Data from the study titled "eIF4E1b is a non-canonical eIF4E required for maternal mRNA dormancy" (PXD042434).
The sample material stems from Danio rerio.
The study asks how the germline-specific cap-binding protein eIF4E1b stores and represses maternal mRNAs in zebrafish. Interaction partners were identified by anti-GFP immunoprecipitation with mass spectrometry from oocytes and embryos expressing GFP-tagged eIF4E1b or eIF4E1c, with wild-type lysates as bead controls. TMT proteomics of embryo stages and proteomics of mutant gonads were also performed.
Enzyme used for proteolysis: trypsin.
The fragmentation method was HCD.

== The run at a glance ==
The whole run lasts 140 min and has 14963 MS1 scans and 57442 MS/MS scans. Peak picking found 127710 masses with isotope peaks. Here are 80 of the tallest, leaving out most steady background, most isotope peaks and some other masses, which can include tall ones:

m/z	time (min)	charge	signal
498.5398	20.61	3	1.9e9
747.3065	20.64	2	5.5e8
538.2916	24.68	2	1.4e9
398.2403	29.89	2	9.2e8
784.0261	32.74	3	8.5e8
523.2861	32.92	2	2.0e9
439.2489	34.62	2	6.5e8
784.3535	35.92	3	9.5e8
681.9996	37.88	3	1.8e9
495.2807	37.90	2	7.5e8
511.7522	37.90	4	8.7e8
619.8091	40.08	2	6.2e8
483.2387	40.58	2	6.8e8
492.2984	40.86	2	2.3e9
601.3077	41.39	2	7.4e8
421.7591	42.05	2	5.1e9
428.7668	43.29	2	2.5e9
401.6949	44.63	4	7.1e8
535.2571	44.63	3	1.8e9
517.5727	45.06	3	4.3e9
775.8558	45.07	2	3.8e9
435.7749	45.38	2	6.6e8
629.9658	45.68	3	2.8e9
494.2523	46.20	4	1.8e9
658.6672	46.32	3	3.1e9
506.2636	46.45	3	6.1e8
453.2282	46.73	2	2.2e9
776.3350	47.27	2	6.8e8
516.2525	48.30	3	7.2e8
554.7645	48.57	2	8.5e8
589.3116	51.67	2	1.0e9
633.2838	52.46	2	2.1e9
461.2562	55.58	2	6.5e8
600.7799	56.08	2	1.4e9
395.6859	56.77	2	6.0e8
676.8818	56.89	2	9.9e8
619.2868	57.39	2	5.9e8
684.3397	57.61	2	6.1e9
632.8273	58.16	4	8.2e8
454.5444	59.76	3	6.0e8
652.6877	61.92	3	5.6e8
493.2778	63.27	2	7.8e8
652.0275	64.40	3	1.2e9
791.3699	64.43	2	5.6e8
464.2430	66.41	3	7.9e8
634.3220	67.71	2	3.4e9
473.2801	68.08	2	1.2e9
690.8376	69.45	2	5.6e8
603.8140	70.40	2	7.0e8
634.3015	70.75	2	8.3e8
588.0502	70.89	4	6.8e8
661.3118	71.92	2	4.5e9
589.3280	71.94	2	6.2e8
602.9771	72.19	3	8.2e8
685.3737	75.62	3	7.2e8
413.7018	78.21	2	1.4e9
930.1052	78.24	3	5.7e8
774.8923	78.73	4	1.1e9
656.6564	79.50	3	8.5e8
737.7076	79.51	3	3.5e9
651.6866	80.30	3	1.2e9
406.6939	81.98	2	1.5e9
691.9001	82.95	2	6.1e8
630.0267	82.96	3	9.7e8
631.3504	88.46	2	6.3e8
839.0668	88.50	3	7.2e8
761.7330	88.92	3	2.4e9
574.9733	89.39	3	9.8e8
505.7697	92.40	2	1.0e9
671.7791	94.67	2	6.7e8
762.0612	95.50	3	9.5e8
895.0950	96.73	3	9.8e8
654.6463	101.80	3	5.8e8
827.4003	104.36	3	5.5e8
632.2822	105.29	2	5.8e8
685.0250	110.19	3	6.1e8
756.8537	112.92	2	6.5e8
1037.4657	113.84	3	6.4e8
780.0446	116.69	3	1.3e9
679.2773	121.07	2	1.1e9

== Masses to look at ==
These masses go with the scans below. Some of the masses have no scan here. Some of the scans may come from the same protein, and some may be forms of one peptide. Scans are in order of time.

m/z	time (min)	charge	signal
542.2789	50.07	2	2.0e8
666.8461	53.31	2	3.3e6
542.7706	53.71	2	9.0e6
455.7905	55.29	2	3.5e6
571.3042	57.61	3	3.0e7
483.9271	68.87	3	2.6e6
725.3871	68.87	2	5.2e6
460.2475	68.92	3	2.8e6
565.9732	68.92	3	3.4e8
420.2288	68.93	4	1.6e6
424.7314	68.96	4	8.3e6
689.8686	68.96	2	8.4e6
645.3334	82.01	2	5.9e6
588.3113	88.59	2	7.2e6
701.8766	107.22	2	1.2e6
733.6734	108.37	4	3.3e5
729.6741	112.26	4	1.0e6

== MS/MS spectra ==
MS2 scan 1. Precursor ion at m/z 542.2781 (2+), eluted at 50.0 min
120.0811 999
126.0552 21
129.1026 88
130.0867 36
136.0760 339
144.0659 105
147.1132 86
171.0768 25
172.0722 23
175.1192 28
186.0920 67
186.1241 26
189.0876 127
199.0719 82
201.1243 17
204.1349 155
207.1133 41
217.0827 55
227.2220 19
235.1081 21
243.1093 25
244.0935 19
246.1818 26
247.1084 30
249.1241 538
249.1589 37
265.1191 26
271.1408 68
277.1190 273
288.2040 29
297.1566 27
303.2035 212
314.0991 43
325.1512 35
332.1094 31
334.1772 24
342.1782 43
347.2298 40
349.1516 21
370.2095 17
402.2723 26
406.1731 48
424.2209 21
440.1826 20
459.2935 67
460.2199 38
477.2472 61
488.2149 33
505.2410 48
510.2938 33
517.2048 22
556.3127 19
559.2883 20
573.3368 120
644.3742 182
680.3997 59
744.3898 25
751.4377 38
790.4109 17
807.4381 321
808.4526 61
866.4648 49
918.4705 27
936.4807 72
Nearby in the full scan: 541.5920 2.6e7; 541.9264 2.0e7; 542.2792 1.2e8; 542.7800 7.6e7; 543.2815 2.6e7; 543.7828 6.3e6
Assignments: Imm-F 120.0811, y1-H2O 129.1026, y1-NH3 130.0867, Imm-Y 136.0760, y1 147.1132, internal-NG 172.0722, y2-H2O 186.1241, y2 204.1349, internal-YA-CO 207.1133, internal-YA 235.1081, internal-ANG 243.1093, a2 249.1241, internal-NGV 271.1408, b2 277.1190, y3 303.2035, internal-ANGV 342.1782, internal-YAN 349.1516, internal-NGVV 370.2095, y4 402.2723, internal-YANG 406.1731, b3 440.1826, y5 459.2935, y6-NH3 556.3127, y6 573.3368, y7 644.3742, y8-NH3 790.4109, y8 807.4381, y9-H2O 918.4705, y9 936.4807
Match: FEYANGVVGK
Probability: 0.99
Other possibilities: n/a
Source protein: Vitellogenin 1 (vtg1, Q1LWN2)
Likely co-fragmented peptide: DTDAGLYTVK/2 at m/z 541.77, with b2 217.0827, y2 246.1818, b3 332.1094, y3 347.2298, y4 510.2938, y6 680.3997, y7 751.4377, y8 866.4648

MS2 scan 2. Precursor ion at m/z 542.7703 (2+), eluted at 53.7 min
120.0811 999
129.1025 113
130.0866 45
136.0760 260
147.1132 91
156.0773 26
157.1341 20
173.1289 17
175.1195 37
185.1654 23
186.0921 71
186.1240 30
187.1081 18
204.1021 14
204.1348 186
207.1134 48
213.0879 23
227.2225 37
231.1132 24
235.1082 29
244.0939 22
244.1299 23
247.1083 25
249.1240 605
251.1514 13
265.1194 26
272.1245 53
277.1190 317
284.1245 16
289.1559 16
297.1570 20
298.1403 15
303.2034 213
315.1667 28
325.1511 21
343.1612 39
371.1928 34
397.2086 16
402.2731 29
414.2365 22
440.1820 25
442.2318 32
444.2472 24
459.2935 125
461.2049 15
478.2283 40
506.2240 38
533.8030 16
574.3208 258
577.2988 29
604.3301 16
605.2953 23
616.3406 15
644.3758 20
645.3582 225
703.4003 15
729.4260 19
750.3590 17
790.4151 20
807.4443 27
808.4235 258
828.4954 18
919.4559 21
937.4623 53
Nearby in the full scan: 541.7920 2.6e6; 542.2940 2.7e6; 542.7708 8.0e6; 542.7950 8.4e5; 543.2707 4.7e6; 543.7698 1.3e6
Against scan 1, this peptide measures about 0.98 Da heavier. Recurring here: scan 1's b2, b3, y1, y2, y3, y4 and y5. Shifted by that mass: scan 1's y6 to 574.3208, y7 to 645.3582, y8 to 808.4235, y9 to 937.4623.
Assignments: Imm-F 120.0811, y1-H2O 129.1025, y1-NH3 130.0866, Imm-Y 136.0760, y1 147.1132, y2-H2O 186.1240, y2-NH3 187.1081, y2 204.1348, internal-YA-CO 207.1134, internal-YA 235.1082, internal-AN[+0.9840]G 244.0939, a2 249.1240, internal-N[+0.9840]GV 272.1245, b2 277.1190, y3 303.2034, internal-AN[+0.9840]GV 343.1612, internal-N[+0.9840]GVV 371.1928, y4 402.2731, b3 440.1820, y5 459.2935, y6 574.3208, y7 645.3582, y8 808.4235, y9-H2O 919.4559, y9 937.4623
Match: FEYAN[+0.9840]GVVGK
Probability: 0.99
Other possibilities: n/a
Source protein: Vitellogenin 1 (vtg1, Q1LWN2)

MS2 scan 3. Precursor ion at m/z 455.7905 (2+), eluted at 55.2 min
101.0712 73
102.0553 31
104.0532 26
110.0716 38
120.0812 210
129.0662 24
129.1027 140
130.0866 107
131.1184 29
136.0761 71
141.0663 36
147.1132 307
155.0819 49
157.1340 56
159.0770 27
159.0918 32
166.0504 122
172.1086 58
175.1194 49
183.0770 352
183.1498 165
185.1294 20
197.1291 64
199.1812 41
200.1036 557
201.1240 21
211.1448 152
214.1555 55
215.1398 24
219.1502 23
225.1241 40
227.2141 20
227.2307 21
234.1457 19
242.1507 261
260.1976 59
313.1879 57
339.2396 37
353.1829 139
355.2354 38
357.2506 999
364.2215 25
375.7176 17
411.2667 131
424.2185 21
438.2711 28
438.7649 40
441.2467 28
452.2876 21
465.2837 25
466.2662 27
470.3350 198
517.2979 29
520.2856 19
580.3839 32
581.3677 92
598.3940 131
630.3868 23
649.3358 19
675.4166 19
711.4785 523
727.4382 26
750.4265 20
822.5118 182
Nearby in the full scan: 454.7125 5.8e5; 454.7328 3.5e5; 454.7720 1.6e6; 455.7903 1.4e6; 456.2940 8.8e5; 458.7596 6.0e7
Assignments: Imm-Q 101.0712, y1-H2O 129.1027, y1-NH3 130.0866, y1 147.1132, a2 172.1086, b2-NH3 183.0770, internal-IP-CO 183.1498, b2 200.1036, internal-IP 211.1448, internal-QL-CO 214.1555, internal-QL 242.1507, y2 260.1976, b3 313.1879, y3-H2O 339.2396, internal-LQI 355.2354, y3 357.2506, b4-NH3 424.2185, b4 441.2467, internal-LQIP 452.2876, y4 470.3350, y5-NH3 581.3677, y5 598.3940, y6 711.4785, y7-NH3 822.5118
Match: AQLQIPIK
Probability: 0.99
Other possibilities: n/a
Source protein: Vitellogenin 1 (vtg1, Q1LWN2)

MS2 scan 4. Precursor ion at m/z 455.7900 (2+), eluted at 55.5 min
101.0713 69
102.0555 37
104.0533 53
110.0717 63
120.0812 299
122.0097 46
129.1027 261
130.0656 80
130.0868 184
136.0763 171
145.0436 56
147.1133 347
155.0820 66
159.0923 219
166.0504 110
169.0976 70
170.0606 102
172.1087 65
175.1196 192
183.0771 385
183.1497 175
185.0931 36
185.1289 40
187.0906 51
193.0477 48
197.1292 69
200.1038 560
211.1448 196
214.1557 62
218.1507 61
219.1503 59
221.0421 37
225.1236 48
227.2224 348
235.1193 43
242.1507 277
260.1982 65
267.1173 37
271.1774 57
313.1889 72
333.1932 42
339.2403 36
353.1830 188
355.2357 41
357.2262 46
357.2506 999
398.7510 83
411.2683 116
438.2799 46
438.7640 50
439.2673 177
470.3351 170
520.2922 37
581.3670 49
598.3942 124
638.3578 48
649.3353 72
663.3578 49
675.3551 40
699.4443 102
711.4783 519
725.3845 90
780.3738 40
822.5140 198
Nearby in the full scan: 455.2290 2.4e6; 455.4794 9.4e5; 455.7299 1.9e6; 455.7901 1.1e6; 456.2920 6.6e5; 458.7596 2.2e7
The same precursor as scan 3 and at about the same time. Recurring here: scan 3's b2, b3, y1, y2, y3, y4, y5 and y6.
Assignments: Imm-Q 101.0713, y1-H2O 129.1027, y1-NH3 130.0868, y1 147.1133, a2 172.1087, b2-NH3 183.0771, internal-IP-CO 183.1497, b2 200.1038, internal-IP 211.1448, internal-QL-CO 214.1557, internal-QL 242.1507, y2 260.1982, b3 313.1889, y3-H2O 339.2403, internal-LQI 355.2357, y3 357.2506, y4 470.3351, y5-NH3 581.3670, y5 598.3942, y6 711.4783, y7-NH3 822.5140
Match: AQLQIPIK
Probability: 0.99
Other possibilities: n/a
Source protein: Vitellogenin 1 (vtg1, Q1LWN2)

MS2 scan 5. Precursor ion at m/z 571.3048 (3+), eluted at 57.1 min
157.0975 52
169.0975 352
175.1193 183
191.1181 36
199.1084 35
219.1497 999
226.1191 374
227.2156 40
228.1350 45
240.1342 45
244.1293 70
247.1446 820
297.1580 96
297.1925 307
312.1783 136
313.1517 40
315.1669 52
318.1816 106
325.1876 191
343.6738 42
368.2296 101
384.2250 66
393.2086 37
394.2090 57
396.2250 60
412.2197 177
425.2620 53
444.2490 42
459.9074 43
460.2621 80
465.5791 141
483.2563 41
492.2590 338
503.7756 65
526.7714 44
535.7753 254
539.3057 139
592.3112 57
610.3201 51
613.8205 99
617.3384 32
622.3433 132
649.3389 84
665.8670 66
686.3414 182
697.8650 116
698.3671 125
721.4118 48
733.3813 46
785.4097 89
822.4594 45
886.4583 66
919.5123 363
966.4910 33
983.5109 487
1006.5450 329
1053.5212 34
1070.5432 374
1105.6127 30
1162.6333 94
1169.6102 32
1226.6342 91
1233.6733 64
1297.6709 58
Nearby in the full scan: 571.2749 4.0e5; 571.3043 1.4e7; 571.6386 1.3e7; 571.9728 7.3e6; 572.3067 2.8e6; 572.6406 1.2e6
Assignments: internal-GV 157.0975, internal-AP 169.0975, y1 175.1193, internal-PT 199.1084, a2 219.1497, internal-PAG 226.1191, internal-NL 228.1350, internal-APA 240.1342, internal-GVS 244.1293, b2 247.1446, internal-APAG 297.1580, y2 312.1783, internal-AGVS 315.1669, b3 318.1816, internal-PAGV 325.1876, y5 2+ 343.6738, y6 2+ 393.2086, internal-PAGVS 412.2197, y3 425.2620, y8-CH4SO 2+ 460.2621, y13 3+ 465.5791, y8-H2O 2+ 483.2563, y8 2+ 492.2590, y9-CH4SO 2+ 503.7756, y9-H2O 2+ 526.7714, y9 2+ 535.7753, y4 539.3057, y11 2+ 613.8205, y12-CH4SO 2+ 617.3384, y5-CH4SO 622.3433, y12 2+ 649.3389, y13-CH4SO 2+ 665.8670, y5 686.3414, y13 2+ 697.8650, y13 2+ 13C 698.3671, y6-CH4SO 721.4118, y14 2+ 733.3813, y6 785.4097, y7-CH4SO 822.4594, y7 886.4583, y8-CH4SO 919.5123, y8-NH3 966.4910, y8 983.5109, y9-CH4SO 1006.5450, y9-NH3 1053.5212, y9 1070.5432, y10-CH4SO 1105.6127, y11-CH4SO 1162.6333, y10 1169.6102, y11 1226.6342, y12-CH4SO 1233.6733, y12 1297.6709
Match: VFAPAGVSPTVM[+15.9949]NLHR
Probability: 0.99
Other possibilities: n/a
Source protein: Vitellogenin 1 (vtg1, Q1LWN2)

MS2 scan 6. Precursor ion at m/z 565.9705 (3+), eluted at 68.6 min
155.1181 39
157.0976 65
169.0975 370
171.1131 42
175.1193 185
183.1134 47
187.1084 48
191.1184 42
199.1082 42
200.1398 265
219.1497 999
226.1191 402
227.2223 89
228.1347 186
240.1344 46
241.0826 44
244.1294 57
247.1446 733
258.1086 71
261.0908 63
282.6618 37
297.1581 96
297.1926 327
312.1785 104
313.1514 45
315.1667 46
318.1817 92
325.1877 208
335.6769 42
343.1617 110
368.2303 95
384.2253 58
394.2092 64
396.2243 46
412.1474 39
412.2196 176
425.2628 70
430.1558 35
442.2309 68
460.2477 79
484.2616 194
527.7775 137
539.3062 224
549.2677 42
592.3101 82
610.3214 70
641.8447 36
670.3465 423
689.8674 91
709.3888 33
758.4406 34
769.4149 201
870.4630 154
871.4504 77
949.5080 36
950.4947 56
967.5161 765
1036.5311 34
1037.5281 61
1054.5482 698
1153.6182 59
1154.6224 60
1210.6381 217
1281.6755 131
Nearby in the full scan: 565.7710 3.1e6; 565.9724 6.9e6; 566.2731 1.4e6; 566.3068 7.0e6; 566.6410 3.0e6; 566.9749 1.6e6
Relative to scan 5, this peptide measures about 16.00 Da lighter. Shared peaks include that scan's b2, b3, y1, y2, y3 and y4. Shifted by that mass, divided by the ion's charge: scan 5's y5 to 670.3465, y5 2+ to 335.6769, y6 to 769.4149, y7 to 870.4630, y8 to 967.5161.
Assignments: internal-GV 157.0976, internal-AP 169.0975, internal-PT-CO 171.1131, y1 175.1193, internal-VS 187.1084, internal-PT 199.1082, internal-NL-CO 200.1398, a2 219.1497, internal-PAG 226.1191, internal-NL 228.1347, internal-APA 240.1344, internal-GVS 244.1294, b2 247.1446, internal-APAG 297.1581, y2 312.1785, internal-AGVS 315.1667, b3 318.1817, internal-PAGV 325.1877, y5 2+ 335.6769, internal-PAGVS 412.2196, y3 425.2628, y13 3+ 460.2477, y8 2+ 484.2616, y9 2+ 527.7775, y4 539.3062, y5 670.3465, y13 2+ 689.8674, y6 769.4149, y7 870.4630, y8-H2O 949.5080, y8-NH3 950.4947, y8 967.5161, y9-H2O 1036.5311, y9-NH3 1037.5281, y9 1054.5482, y10 1153.6182, y10 13C 1154.6224, y11 1210.6381, y12 1281.6755
Match: VFAPAGVSPTVMNLHR
Probability: 0.99
Other possibilities: n/a
Source protein: Vitellogenin 1 (vtg1, Q1LWN2)

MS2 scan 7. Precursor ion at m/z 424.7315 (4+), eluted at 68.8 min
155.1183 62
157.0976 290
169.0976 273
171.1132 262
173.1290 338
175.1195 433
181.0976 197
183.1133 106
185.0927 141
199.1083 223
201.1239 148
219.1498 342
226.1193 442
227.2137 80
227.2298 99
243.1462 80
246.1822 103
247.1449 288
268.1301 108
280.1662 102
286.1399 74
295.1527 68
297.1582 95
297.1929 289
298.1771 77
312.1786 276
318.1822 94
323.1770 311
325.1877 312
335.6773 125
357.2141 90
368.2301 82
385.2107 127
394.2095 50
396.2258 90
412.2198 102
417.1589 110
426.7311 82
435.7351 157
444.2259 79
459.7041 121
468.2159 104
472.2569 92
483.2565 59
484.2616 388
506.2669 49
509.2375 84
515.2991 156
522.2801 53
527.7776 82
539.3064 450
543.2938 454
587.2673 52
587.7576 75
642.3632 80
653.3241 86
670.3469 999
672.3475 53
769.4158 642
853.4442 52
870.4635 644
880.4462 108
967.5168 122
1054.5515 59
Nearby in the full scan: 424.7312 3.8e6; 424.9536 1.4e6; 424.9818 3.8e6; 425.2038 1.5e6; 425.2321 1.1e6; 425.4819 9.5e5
The same neutral mass as scan 6, in a different charge state and at about the same time. Recurring here: that scan's y5, y5 2+, y6, y7, y8, y8 2+, y9 and y9 2+.
Assignments: internal-GV 157.0976, internal-AP 169.0976, internal-PT-CO 171.1132, internal-TV-CO 173.1290, y1 175.1195, internal-PT-H2O 181.0976, internal-TV-H2O 183.1133, internal-SP 185.0927, internal-PT 199.1083, internal-TV 201.1239, a2 219.1498, internal-PAG 226.1193, b2 247.1449, internal-SPT-H2O 268.1301, internal-PTV-H2O 280.1662, internal-SPT 286.1399, y2-NH3 295.1527, internal-APAG 297.1582, internal-PTV 298.1771, y2 312.1786, b3 318.1822, y8 3+ 323.1770, internal-PAGV 325.1877, y5 2+ 335.6773, y6 2+ 385.2107, internal-PAGVS 412.2198, y7-H2O 2+ 426.7311, y7 2+ 435.7351, y8 2+ 484.2616, a6 515.2991, y4-NH3 522.2801, y9 2+ 527.7776, y4 539.3064, b6 543.2938, b7 642.3632, y5-NH3 653.3241, y5 670.3469, y6 769.4158, y7-NH3 853.4442, y7 870.4635, y8 967.5168, y9 1054.5515
Match: VFAPAGVSPTVMNLHR
Probability: 0.99
Other possibilities: n/a
Source protein: Vitellogenin 1 (vtg1, Q1LWN2)

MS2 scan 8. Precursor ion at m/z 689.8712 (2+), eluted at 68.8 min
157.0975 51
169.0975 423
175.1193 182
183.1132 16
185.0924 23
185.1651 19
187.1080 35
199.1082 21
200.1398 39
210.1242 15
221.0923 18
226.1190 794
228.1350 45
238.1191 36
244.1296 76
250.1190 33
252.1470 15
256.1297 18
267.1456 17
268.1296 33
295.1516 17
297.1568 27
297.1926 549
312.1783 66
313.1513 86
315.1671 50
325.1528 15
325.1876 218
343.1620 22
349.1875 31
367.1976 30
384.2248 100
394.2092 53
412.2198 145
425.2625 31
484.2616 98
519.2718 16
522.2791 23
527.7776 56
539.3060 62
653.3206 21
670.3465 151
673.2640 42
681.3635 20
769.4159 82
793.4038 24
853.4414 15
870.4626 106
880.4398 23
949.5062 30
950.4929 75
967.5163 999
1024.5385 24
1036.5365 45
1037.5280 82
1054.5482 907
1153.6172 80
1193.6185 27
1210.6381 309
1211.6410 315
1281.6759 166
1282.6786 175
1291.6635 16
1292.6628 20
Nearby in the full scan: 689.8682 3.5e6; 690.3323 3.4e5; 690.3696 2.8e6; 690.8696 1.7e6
Relative to scan 6, the neutral mass is about 317.16 Da lighter. Recurring here: scan 6's y7, y8, y8 2+, y9, y9 2+, y10, y11 and y12.
Assignments: internal-GV 157.0975, b2 169.0975, y1 175.1193, internal-SP 185.0924, internal-VS 187.1080, internal-PT 199.1082, internal-NL-CO 200.1398, b3 226.1190, internal-NL 228.1350, internal-GVS 244.1296, y2-NH3 295.1516, a4 297.1926, y2 312.1783, internal-AGVS 315.1671, b4 325.1876, a5 384.2248, b5-H2O 394.2092, b5 412.2198, y3 425.2625, y8 2+ 484.2616, y4-NH3 522.2791, y9 2+ 527.7776, y4 539.3060, y5-NH3 653.3206, y5 670.3465, y6 769.4159, y7-NH3 853.4414, y7 870.4626, y8-H2O 949.5062, y8-NH3 950.4929, y8 967.5163, y9-H2O 1036.5365, y9-NH3 1037.5280, y9 1054.5482, y10 1153.6172, y11-NH3 1193.6185, y11 1210.6381, y11 13C 1211.6410, y12 1281.6759, y12 13C 1282.6786
Match: PAGVSPTVMNLHR
Probability: 0.99
Other possibilities: n/a
Source protein: Vitellogenin 1 (vtg1, Q1LWN2)

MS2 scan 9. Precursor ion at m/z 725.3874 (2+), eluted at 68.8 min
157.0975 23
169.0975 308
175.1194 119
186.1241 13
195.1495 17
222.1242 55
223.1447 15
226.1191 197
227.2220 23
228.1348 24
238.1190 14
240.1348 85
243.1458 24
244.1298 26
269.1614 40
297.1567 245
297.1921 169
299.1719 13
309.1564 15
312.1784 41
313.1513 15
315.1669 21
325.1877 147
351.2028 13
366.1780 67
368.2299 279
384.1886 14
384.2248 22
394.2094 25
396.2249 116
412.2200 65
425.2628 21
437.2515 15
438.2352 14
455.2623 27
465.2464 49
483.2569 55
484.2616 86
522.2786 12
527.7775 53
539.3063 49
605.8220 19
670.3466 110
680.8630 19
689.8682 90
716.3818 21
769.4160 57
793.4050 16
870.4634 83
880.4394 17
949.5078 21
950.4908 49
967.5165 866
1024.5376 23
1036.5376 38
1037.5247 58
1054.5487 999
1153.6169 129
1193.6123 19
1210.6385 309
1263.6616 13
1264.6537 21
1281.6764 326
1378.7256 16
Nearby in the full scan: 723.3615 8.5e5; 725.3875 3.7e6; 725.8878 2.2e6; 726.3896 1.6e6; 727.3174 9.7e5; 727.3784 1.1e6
Relative to scan 8, this peptide measures about 71.03 Da heavier. The peaks in common include scan 8's y7, y8, y8 2+, y9, y9 2+, y10, y11 and y12. Moved by the same mass: scan 8's b2 to 240.1348 (b3 here), b3 to 297.1567 (b4 here), b4 to 396.2249 (b5 here), b5 to 483.2569 (b6 here).
Assignments: internal-GV 157.0975, b2 169.0975, y1 175.1194, b3-H2O 222.1242, internal-PAG 226.1191, internal-NL 228.1348, b3 240.1348, internal-GVS 244.1298, a4 269.1614, b4 297.1567, y2 312.1784, internal-AGVS 315.1669, internal-PAGV 325.1877, a5 368.2299, b5 396.2249, internal-PAGVS 412.2200, y3 425.2628, a6 455.2623, b6-H2O 465.2464, b6 483.2569, y8 2+ 484.2616, y4-NH3 522.2786, y9 2+ 527.7775, y4 539.3063, y11 2+ 605.8220, y5 670.3466, y13-H2O 2+ 680.8630, y13 2+ 689.8682, parent-H2O 2+ 716.3818, y6 769.4160, y7 870.4634, y8-H2O 949.5078, y8-NH3 950.4908, y8 967.5165, y9-H2O 1036.5376, y9-NH3 1037.5247, y9 1054.5487, y10 1153.6169, y11-NH3 1193.6123, y11 1210.6385, y12-H2O 1263.6616, y12-NH3 1264.6537, y12 1281.6764, y13 1378.7256
Match: APAGVSPTVMNLHR
Probability: 0.99
Other possibilities: n/a
Source protein: Vitellogenin 1 (vtg1, Q1LWN2)

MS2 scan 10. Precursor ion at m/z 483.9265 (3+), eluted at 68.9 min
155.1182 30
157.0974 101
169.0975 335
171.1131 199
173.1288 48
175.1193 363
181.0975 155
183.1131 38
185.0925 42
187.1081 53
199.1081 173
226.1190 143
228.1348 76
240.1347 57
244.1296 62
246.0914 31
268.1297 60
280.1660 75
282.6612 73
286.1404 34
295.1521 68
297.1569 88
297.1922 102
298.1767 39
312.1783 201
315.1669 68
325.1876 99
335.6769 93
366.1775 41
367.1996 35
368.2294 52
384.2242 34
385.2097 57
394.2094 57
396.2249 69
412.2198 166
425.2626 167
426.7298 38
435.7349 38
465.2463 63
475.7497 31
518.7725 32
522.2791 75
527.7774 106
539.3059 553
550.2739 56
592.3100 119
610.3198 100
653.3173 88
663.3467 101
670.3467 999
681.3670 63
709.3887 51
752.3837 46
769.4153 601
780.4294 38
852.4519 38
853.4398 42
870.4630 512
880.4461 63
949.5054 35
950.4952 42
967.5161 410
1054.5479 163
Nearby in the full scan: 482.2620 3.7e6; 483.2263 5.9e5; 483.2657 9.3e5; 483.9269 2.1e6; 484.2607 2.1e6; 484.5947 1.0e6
Same neutral mass as scan 9, in a different charge state and at about the same time. Shared peaks include scan 9's y3, y4, y5, y6, y7, y8, y9 and y9 2+.
Assignments: internal-GV 157.0974, b2 169.0975, internal-PT-CO 171.1131, y1 175.1193, internal-PT-H2O 181.0975, internal-SP 185.0925, internal-VS 187.1081, internal-PT 199.1081, internal-PAG 226.1190, internal-NL 228.1348, b3 240.1347, internal-GVS 244.1296, internal-MN 246.0914, internal-SPT-H2O 268.1297, internal-PTV-H2O 280.1660, internal-SPT 286.1404, y2-NH3 295.1521, b4 297.1569, internal-PTV 298.1767, y2 312.1783, internal-AGVS 315.1669, internal-PAGV 325.1876, y5 2+ 335.6769, a5 368.2294, y6 2+ 385.2097, b5 396.2249, internal-PAGVS 412.2198, y3 425.2626, y7-H2O 2+ 426.7298, y7 2+ 435.7349, b6-H2O 465.2463, y8-NH3 2+ 475.7497, y9-H2O 2+ 518.7725, y4-NH3 522.2791, y9 2+ 527.7774, y4 539.3059, y5-NH3 653.3173, b8-H2O 663.3467, y5 670.3467, y6-NH3 752.3837, y6 769.4153, b9 780.4294, y7-H2O 852.4519, y7-NH3 853.4398, y7 870.4630, y8-H2O 949.5054, y8-NH3 950.4952, y8 967.5161, y9 1054.5479
Match: APAGVSPTVMNLHR
Probability: 0.99
Other possibilities: n/a
Source protein: Vitellogenin 1 (vtg1, Q1LWN2)

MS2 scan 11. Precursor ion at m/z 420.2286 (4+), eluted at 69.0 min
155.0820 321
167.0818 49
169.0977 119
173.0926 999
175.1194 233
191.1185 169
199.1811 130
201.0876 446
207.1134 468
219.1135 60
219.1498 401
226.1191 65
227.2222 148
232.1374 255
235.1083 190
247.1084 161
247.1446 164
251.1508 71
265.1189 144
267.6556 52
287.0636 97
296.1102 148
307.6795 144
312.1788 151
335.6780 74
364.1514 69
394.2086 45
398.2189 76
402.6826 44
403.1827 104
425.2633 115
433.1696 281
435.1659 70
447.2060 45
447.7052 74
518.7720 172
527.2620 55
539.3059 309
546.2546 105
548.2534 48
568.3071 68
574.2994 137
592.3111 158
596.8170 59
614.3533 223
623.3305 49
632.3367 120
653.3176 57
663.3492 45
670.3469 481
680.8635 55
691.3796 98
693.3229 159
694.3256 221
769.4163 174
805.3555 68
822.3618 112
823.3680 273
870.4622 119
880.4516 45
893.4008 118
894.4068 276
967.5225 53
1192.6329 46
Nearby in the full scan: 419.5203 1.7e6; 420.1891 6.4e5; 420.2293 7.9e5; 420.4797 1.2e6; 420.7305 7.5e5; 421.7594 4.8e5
Against scan 6, the neutral mass is about 18.00 Da lighter. Recurring here: that scan's y2, y3, y4, y5, y5 2+, y6, y7 and y8. Shifted by that mass, divided by the ion's charge: scan 6's y9 2+ to 518.7720, y11 to 1192.6329, y13 2+ to 680.8635.
Assignments: y1 175.1194, a2 219.1498, internal-PAG 226.1191, b2 247.1446, y2 312.1788, y5 2+ 335.6780, internal-PAGVS[-18.0106] 394.2086, y11 3+ 398.2189, y3 425.2633, y9 2+ 518.7720, y4 539.3059, y10 2+ 568.3071, y11 2+ 596.8170, y12-H2O 2+ 623.3305, y12 2+ 632.3367, y5-NH3 653.3176, y5 670.3469, y13 2+ 680.8635, y6 769.4163, y7 870.4622, y8 967.5225, y11 1192.6329
Match: VFAPAGVS[-18.0106]PTVMNLHR
Probability: 0.85
Other possibilities: something else, 0.15
Source protein: Vitellogenin 1 (vtg1, Q1LWN2)

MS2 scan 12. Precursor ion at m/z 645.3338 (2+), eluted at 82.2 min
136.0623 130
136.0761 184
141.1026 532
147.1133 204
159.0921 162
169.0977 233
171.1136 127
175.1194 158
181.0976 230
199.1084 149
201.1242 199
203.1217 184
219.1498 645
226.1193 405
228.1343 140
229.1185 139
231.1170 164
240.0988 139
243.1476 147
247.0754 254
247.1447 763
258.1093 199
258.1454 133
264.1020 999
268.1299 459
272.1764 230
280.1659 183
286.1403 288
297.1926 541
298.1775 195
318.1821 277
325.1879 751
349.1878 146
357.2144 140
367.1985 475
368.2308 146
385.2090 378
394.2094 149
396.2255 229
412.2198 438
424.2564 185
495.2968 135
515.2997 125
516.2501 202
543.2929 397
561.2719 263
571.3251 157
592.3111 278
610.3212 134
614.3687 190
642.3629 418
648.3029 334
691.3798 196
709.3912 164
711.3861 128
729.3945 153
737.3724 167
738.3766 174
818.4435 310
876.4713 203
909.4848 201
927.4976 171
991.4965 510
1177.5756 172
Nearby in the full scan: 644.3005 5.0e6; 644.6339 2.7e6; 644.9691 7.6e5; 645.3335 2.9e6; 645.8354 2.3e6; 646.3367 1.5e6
Relative to scan 6, the neutral mass is about 406.24 Da lighter. Recurring here: scan 6's b2 and b3. Moved by the same mass: scan 6's y5 to 264.1020 (y2 here), y8 to 561.2719 (y5 here), y9 to 648.3029 (y6 here).
Assignments: a2 219.1498, internal-PAG 226.1193, internal-AGV 228.1343, y2-NH3 247.0754, b2 247.1447, y2 264.1020, internal-SPT-H2O 268.1299, internal-PTV-H2O 280.1659, internal-SPT 286.1403, internal-PTV 298.1775, b3 318.1821, internal-PAGV 325.1879, internal-VSPT 385.2090, internal-PAGVS 412.2198, a6 515.2997, b6 543.2929, y5 561.2719, a7 614.3687, b7 642.3629, y6 648.3029, b8-H2O 711.3861, b8 729.3945, b10-H2O 909.4848, b10 927.4976
Match: VFAPAGVSPTVMN
Probability: 0.99
Other possibilities: n/a
Source protein: Vitellogenin 1 (vtg1, Q1LWN2)

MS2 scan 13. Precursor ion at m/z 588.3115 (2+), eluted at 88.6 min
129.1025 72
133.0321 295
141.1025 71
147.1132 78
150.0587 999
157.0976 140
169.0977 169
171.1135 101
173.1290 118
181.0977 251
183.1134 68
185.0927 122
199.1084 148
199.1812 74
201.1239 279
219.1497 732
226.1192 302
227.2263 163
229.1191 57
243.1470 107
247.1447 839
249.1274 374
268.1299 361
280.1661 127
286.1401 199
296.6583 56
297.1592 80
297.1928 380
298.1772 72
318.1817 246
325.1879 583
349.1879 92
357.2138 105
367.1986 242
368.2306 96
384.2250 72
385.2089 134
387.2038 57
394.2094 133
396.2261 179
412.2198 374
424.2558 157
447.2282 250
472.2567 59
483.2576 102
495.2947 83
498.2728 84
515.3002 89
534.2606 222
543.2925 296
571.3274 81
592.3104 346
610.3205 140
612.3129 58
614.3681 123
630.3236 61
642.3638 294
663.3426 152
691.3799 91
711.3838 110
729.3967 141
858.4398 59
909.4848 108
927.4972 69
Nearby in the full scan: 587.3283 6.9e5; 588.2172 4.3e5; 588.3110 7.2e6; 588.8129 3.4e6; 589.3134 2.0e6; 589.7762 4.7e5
Against scan 12, this peptide measures about 114.04 Da lighter. Shared peaks include that scan's b2, b3, b6, b7, b8 and b10. Shifted by that mass: that scan's y2 to 150.0587 (y1 here), y5 to 447.2282 (y4 here), y6 to 534.2606 (y5 here).
Assignments: y1 150.0587, a2 219.1497, internal-PAG 226.1192, b2 247.1447, y2 249.1274, internal-SPT-H2O 268.1299, internal-PTV-H2O 280.1661, internal-SPT 286.1401, internal-APAG 297.1592, internal-PTV 298.1772, b3 318.1817, internal-PAGV 325.1879, internal-VSPT 385.2089, internal-FAPA 387.2038, internal-PAGVS 412.2198, y4 447.2282, a6 515.3002, y5 534.2606, b6 543.2925, a7 614.3681, b7 642.3638, b8-H2O 711.3838, b8 729.3967, y9 858.4398, b10-H2O 909.4848, b10 927.4972
Match: VFAPAGVSPTVM
Probability: 0.99
Other possibilities: n/a
Source protein: Vitellogenin 1 (vtg1, Q1LWN2)

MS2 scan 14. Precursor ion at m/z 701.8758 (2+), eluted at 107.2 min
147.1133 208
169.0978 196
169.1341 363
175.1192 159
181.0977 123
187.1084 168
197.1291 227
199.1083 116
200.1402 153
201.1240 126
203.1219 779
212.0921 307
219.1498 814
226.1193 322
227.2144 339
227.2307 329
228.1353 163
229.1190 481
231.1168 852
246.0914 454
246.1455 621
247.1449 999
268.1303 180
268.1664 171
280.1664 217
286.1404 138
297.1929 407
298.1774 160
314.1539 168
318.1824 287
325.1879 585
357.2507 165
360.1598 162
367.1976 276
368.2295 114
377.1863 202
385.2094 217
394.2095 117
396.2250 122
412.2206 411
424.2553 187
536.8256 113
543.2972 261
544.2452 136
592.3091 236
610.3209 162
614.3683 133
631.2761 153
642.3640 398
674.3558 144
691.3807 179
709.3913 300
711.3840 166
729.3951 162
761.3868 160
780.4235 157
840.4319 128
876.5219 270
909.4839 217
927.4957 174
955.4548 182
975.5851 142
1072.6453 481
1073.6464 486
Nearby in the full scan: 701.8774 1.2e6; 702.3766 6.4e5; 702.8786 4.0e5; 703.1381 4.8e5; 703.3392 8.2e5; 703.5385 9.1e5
Relative to scan 12, this peptide measures about 113.08 Da heavier. The peaks in common include that scan's b2, b3, b6, b7, b8 and b10. Moved by the same mass: scan 12's y2 to 377.1863 (y3 here), y5 to 674.3558 (y6 here), y6 to 761.3868 (y7 here).
Assignments: a2 219.1498, internal-PAG 226.1193, y2-H2O 228.1353, y2-NH3 229.1190, y2 246.1455, b2 247.1449, internal-SPT-H2O 268.1303, internal-PTV-H2O 280.1664, internal-SPT 286.1404, internal-PTV 298.1774, b3 318.1824, internal-PAGV 325.1879, y3-NH3 360.1598, y3 377.1863, internal-VSPT 385.2094, internal-PAGVS 412.2206, b6 543.2972, a7 614.3683, b7 642.3640, y6 674.3558, b8-H2O 711.3840, b8 729.3951, y7 761.3868, b10-H2O 909.4839, b10 927.4957
Match: VFAPAGVSPTVMNL
Probability: 0.99
Other possibilities: n/a
Source protein: Vitellogenin 1 (vtg1, Q1LWN2)

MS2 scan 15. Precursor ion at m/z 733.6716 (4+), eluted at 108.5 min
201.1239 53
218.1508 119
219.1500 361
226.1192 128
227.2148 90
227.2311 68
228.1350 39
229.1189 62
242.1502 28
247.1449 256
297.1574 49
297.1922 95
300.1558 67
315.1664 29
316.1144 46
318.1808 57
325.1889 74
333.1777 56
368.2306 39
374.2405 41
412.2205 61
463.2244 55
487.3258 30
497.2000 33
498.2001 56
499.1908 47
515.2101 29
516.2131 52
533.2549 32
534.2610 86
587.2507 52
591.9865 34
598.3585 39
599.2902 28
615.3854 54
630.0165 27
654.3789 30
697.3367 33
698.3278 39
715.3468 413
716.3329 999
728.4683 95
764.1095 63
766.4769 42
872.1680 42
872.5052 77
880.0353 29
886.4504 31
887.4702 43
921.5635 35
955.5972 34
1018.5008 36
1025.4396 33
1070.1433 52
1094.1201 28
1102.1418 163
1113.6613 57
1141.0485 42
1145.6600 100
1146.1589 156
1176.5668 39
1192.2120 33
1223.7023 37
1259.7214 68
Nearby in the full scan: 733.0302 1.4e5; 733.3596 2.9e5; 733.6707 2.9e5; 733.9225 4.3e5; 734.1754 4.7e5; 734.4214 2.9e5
Relative to scan 5, the neutral mass is about 1219.76 Da heavier. The peaks in common include scan 5's b2 and b3. Shifted by that mass, divided by the ion's charge: scan 5's y8 2+ to 1102.1418 (y19 2+ here), y9 2+ to 1145.6600 (y20 2+ here), y11 2+ to 1223.7023 (y22 2+ here), y13 3+ to 872.1680 (y24 3+ here).
Assignments: a2 219.1500, internal-PAG 226.1192, internal-AGV 228.1350, b2 247.1449, internal-APAG 297.1574, internal-AGVS 315.1664, b3 318.1808, internal-PAGV 325.1889, y3 374.2405, internal-PAGVS 412.2205, y4 487.3258, y5-NH3 598.3585, y5 615.3854, y24 4+ 654.3789, y6 728.4683, y20 3+ 764.1095, y13 2+ 766.4769, y24 3+ 872.1680, y24 3+ 13C 872.5052, y15 2+ 880.0353, y8 955.5972, y19-CH4SO 2+ 1070.1433, y19 2+ 1102.1418, y20-CH4SO 2+ 1113.6613, y20 2+ 1145.6600, y20 2+ 13C 1146.1589, y22 2+ 1223.7023
Match: VFAPAGVSPTVM[+15.9949]NLHRGILNILQLNLK
Probability: 0.90
Other possibilities: n/a
Source protein: Vitellogenin 1 (vtg1, Q1LWN2)

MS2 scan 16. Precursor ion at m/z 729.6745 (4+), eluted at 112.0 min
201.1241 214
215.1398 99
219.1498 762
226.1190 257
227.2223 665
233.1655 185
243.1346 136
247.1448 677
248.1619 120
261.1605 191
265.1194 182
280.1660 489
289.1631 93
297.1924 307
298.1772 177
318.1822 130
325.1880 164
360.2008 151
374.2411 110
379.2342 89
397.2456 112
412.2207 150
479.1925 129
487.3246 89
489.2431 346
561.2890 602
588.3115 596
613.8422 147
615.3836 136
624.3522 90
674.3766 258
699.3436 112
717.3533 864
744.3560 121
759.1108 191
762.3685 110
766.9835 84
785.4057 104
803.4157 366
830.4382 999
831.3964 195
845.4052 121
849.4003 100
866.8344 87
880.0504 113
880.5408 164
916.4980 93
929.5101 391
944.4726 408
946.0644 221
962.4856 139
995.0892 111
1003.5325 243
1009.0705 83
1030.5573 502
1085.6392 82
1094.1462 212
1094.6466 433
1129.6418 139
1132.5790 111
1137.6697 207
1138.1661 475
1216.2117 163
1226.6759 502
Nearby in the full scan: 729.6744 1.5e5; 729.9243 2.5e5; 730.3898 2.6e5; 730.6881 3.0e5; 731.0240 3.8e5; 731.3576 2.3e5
Against scan 15, this peptide measures about 15.99 Da lighter. The peaks in common include that scan's b2, b3, y3, y4 and y5. Shifted by that mass, divided by the ion's charge: that scan's y19 2+ to 1094.1462, y20 2+ to 1137.6697, y24 3+ to 866.8344.
Assignments: a2 219.1498, internal-PAG 226.1190, b2 247.1448, internal-PTV-H2O 280.1660, internal-PTV 298.1772, b3 318.1822, internal-PAGV 325.1880, y3 374.2411, internal-PAGVS 412.2207, y4 487.3246, y5 615.3836, b7-H2O 624.3522, b16-H2O 2+ 830.4382, y24 3+ 866.8344, y17 2+ 995.0892, y19-NH3 2+ 1085.6392, y19 2+ 1094.1462, y19 2+ 13C 1094.6466, y20 2+ 1137.6697, y20 2+ 13C 1138.1661
Match: VFAPAGVSPTVMNLHRGILNILQLNLK
Probability: 0.90
Other possibilities: n/a
Source protein: Vitellogenin 1 (vtg1, Q1LWN2)

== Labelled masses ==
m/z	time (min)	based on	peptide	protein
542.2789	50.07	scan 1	FEYANGVVGK	vtg1
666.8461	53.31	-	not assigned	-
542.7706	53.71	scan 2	FEYAN[+0.9840]GVVGK	vtg1
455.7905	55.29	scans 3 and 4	AQLQIPIK	vtg1
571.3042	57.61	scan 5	VFAPAGVSPTVM[+15.9949]NLHR	vtg1
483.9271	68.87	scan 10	APAGVSPTVMNLHR	vtg1
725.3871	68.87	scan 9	APAGVSPTVMNLHR	vtg1
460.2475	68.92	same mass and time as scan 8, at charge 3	PAGVSPTVMNLHR	vtg1
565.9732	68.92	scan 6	VFAPAGVSPTVMNLHR	vtg1
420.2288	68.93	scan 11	VFAPAGVS[-18.0106]PTVMNLHR	vtg1
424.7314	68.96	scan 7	VFAPAGVSPTVMNLHR	vtg1
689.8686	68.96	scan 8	PAGVSPTVMNLHR	vtg1
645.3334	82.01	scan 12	VFAPAGVSPTVMN	vtg1
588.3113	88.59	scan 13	VFAPAGVSPTVM	vtg1
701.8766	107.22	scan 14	VFAPAGVSPTVMNL	vtg1
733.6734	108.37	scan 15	VFAPAGVSPTVM[+15.9949]NLHRGILNILQLNLK	vtg1
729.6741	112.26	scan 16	VFAPAGVSPTVMNLHRGILNILQLNLK	vtg1

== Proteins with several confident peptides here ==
- Scans 1, 2, 3, 4, 5, 6, 7, 8, 9, 10, 11, 12, 13, 14, 15 and 16: 9 peptides of Vitellogenin 1 (vtg1, Q1LWN2). These scans cover residues 101-145 of its 1362 residues.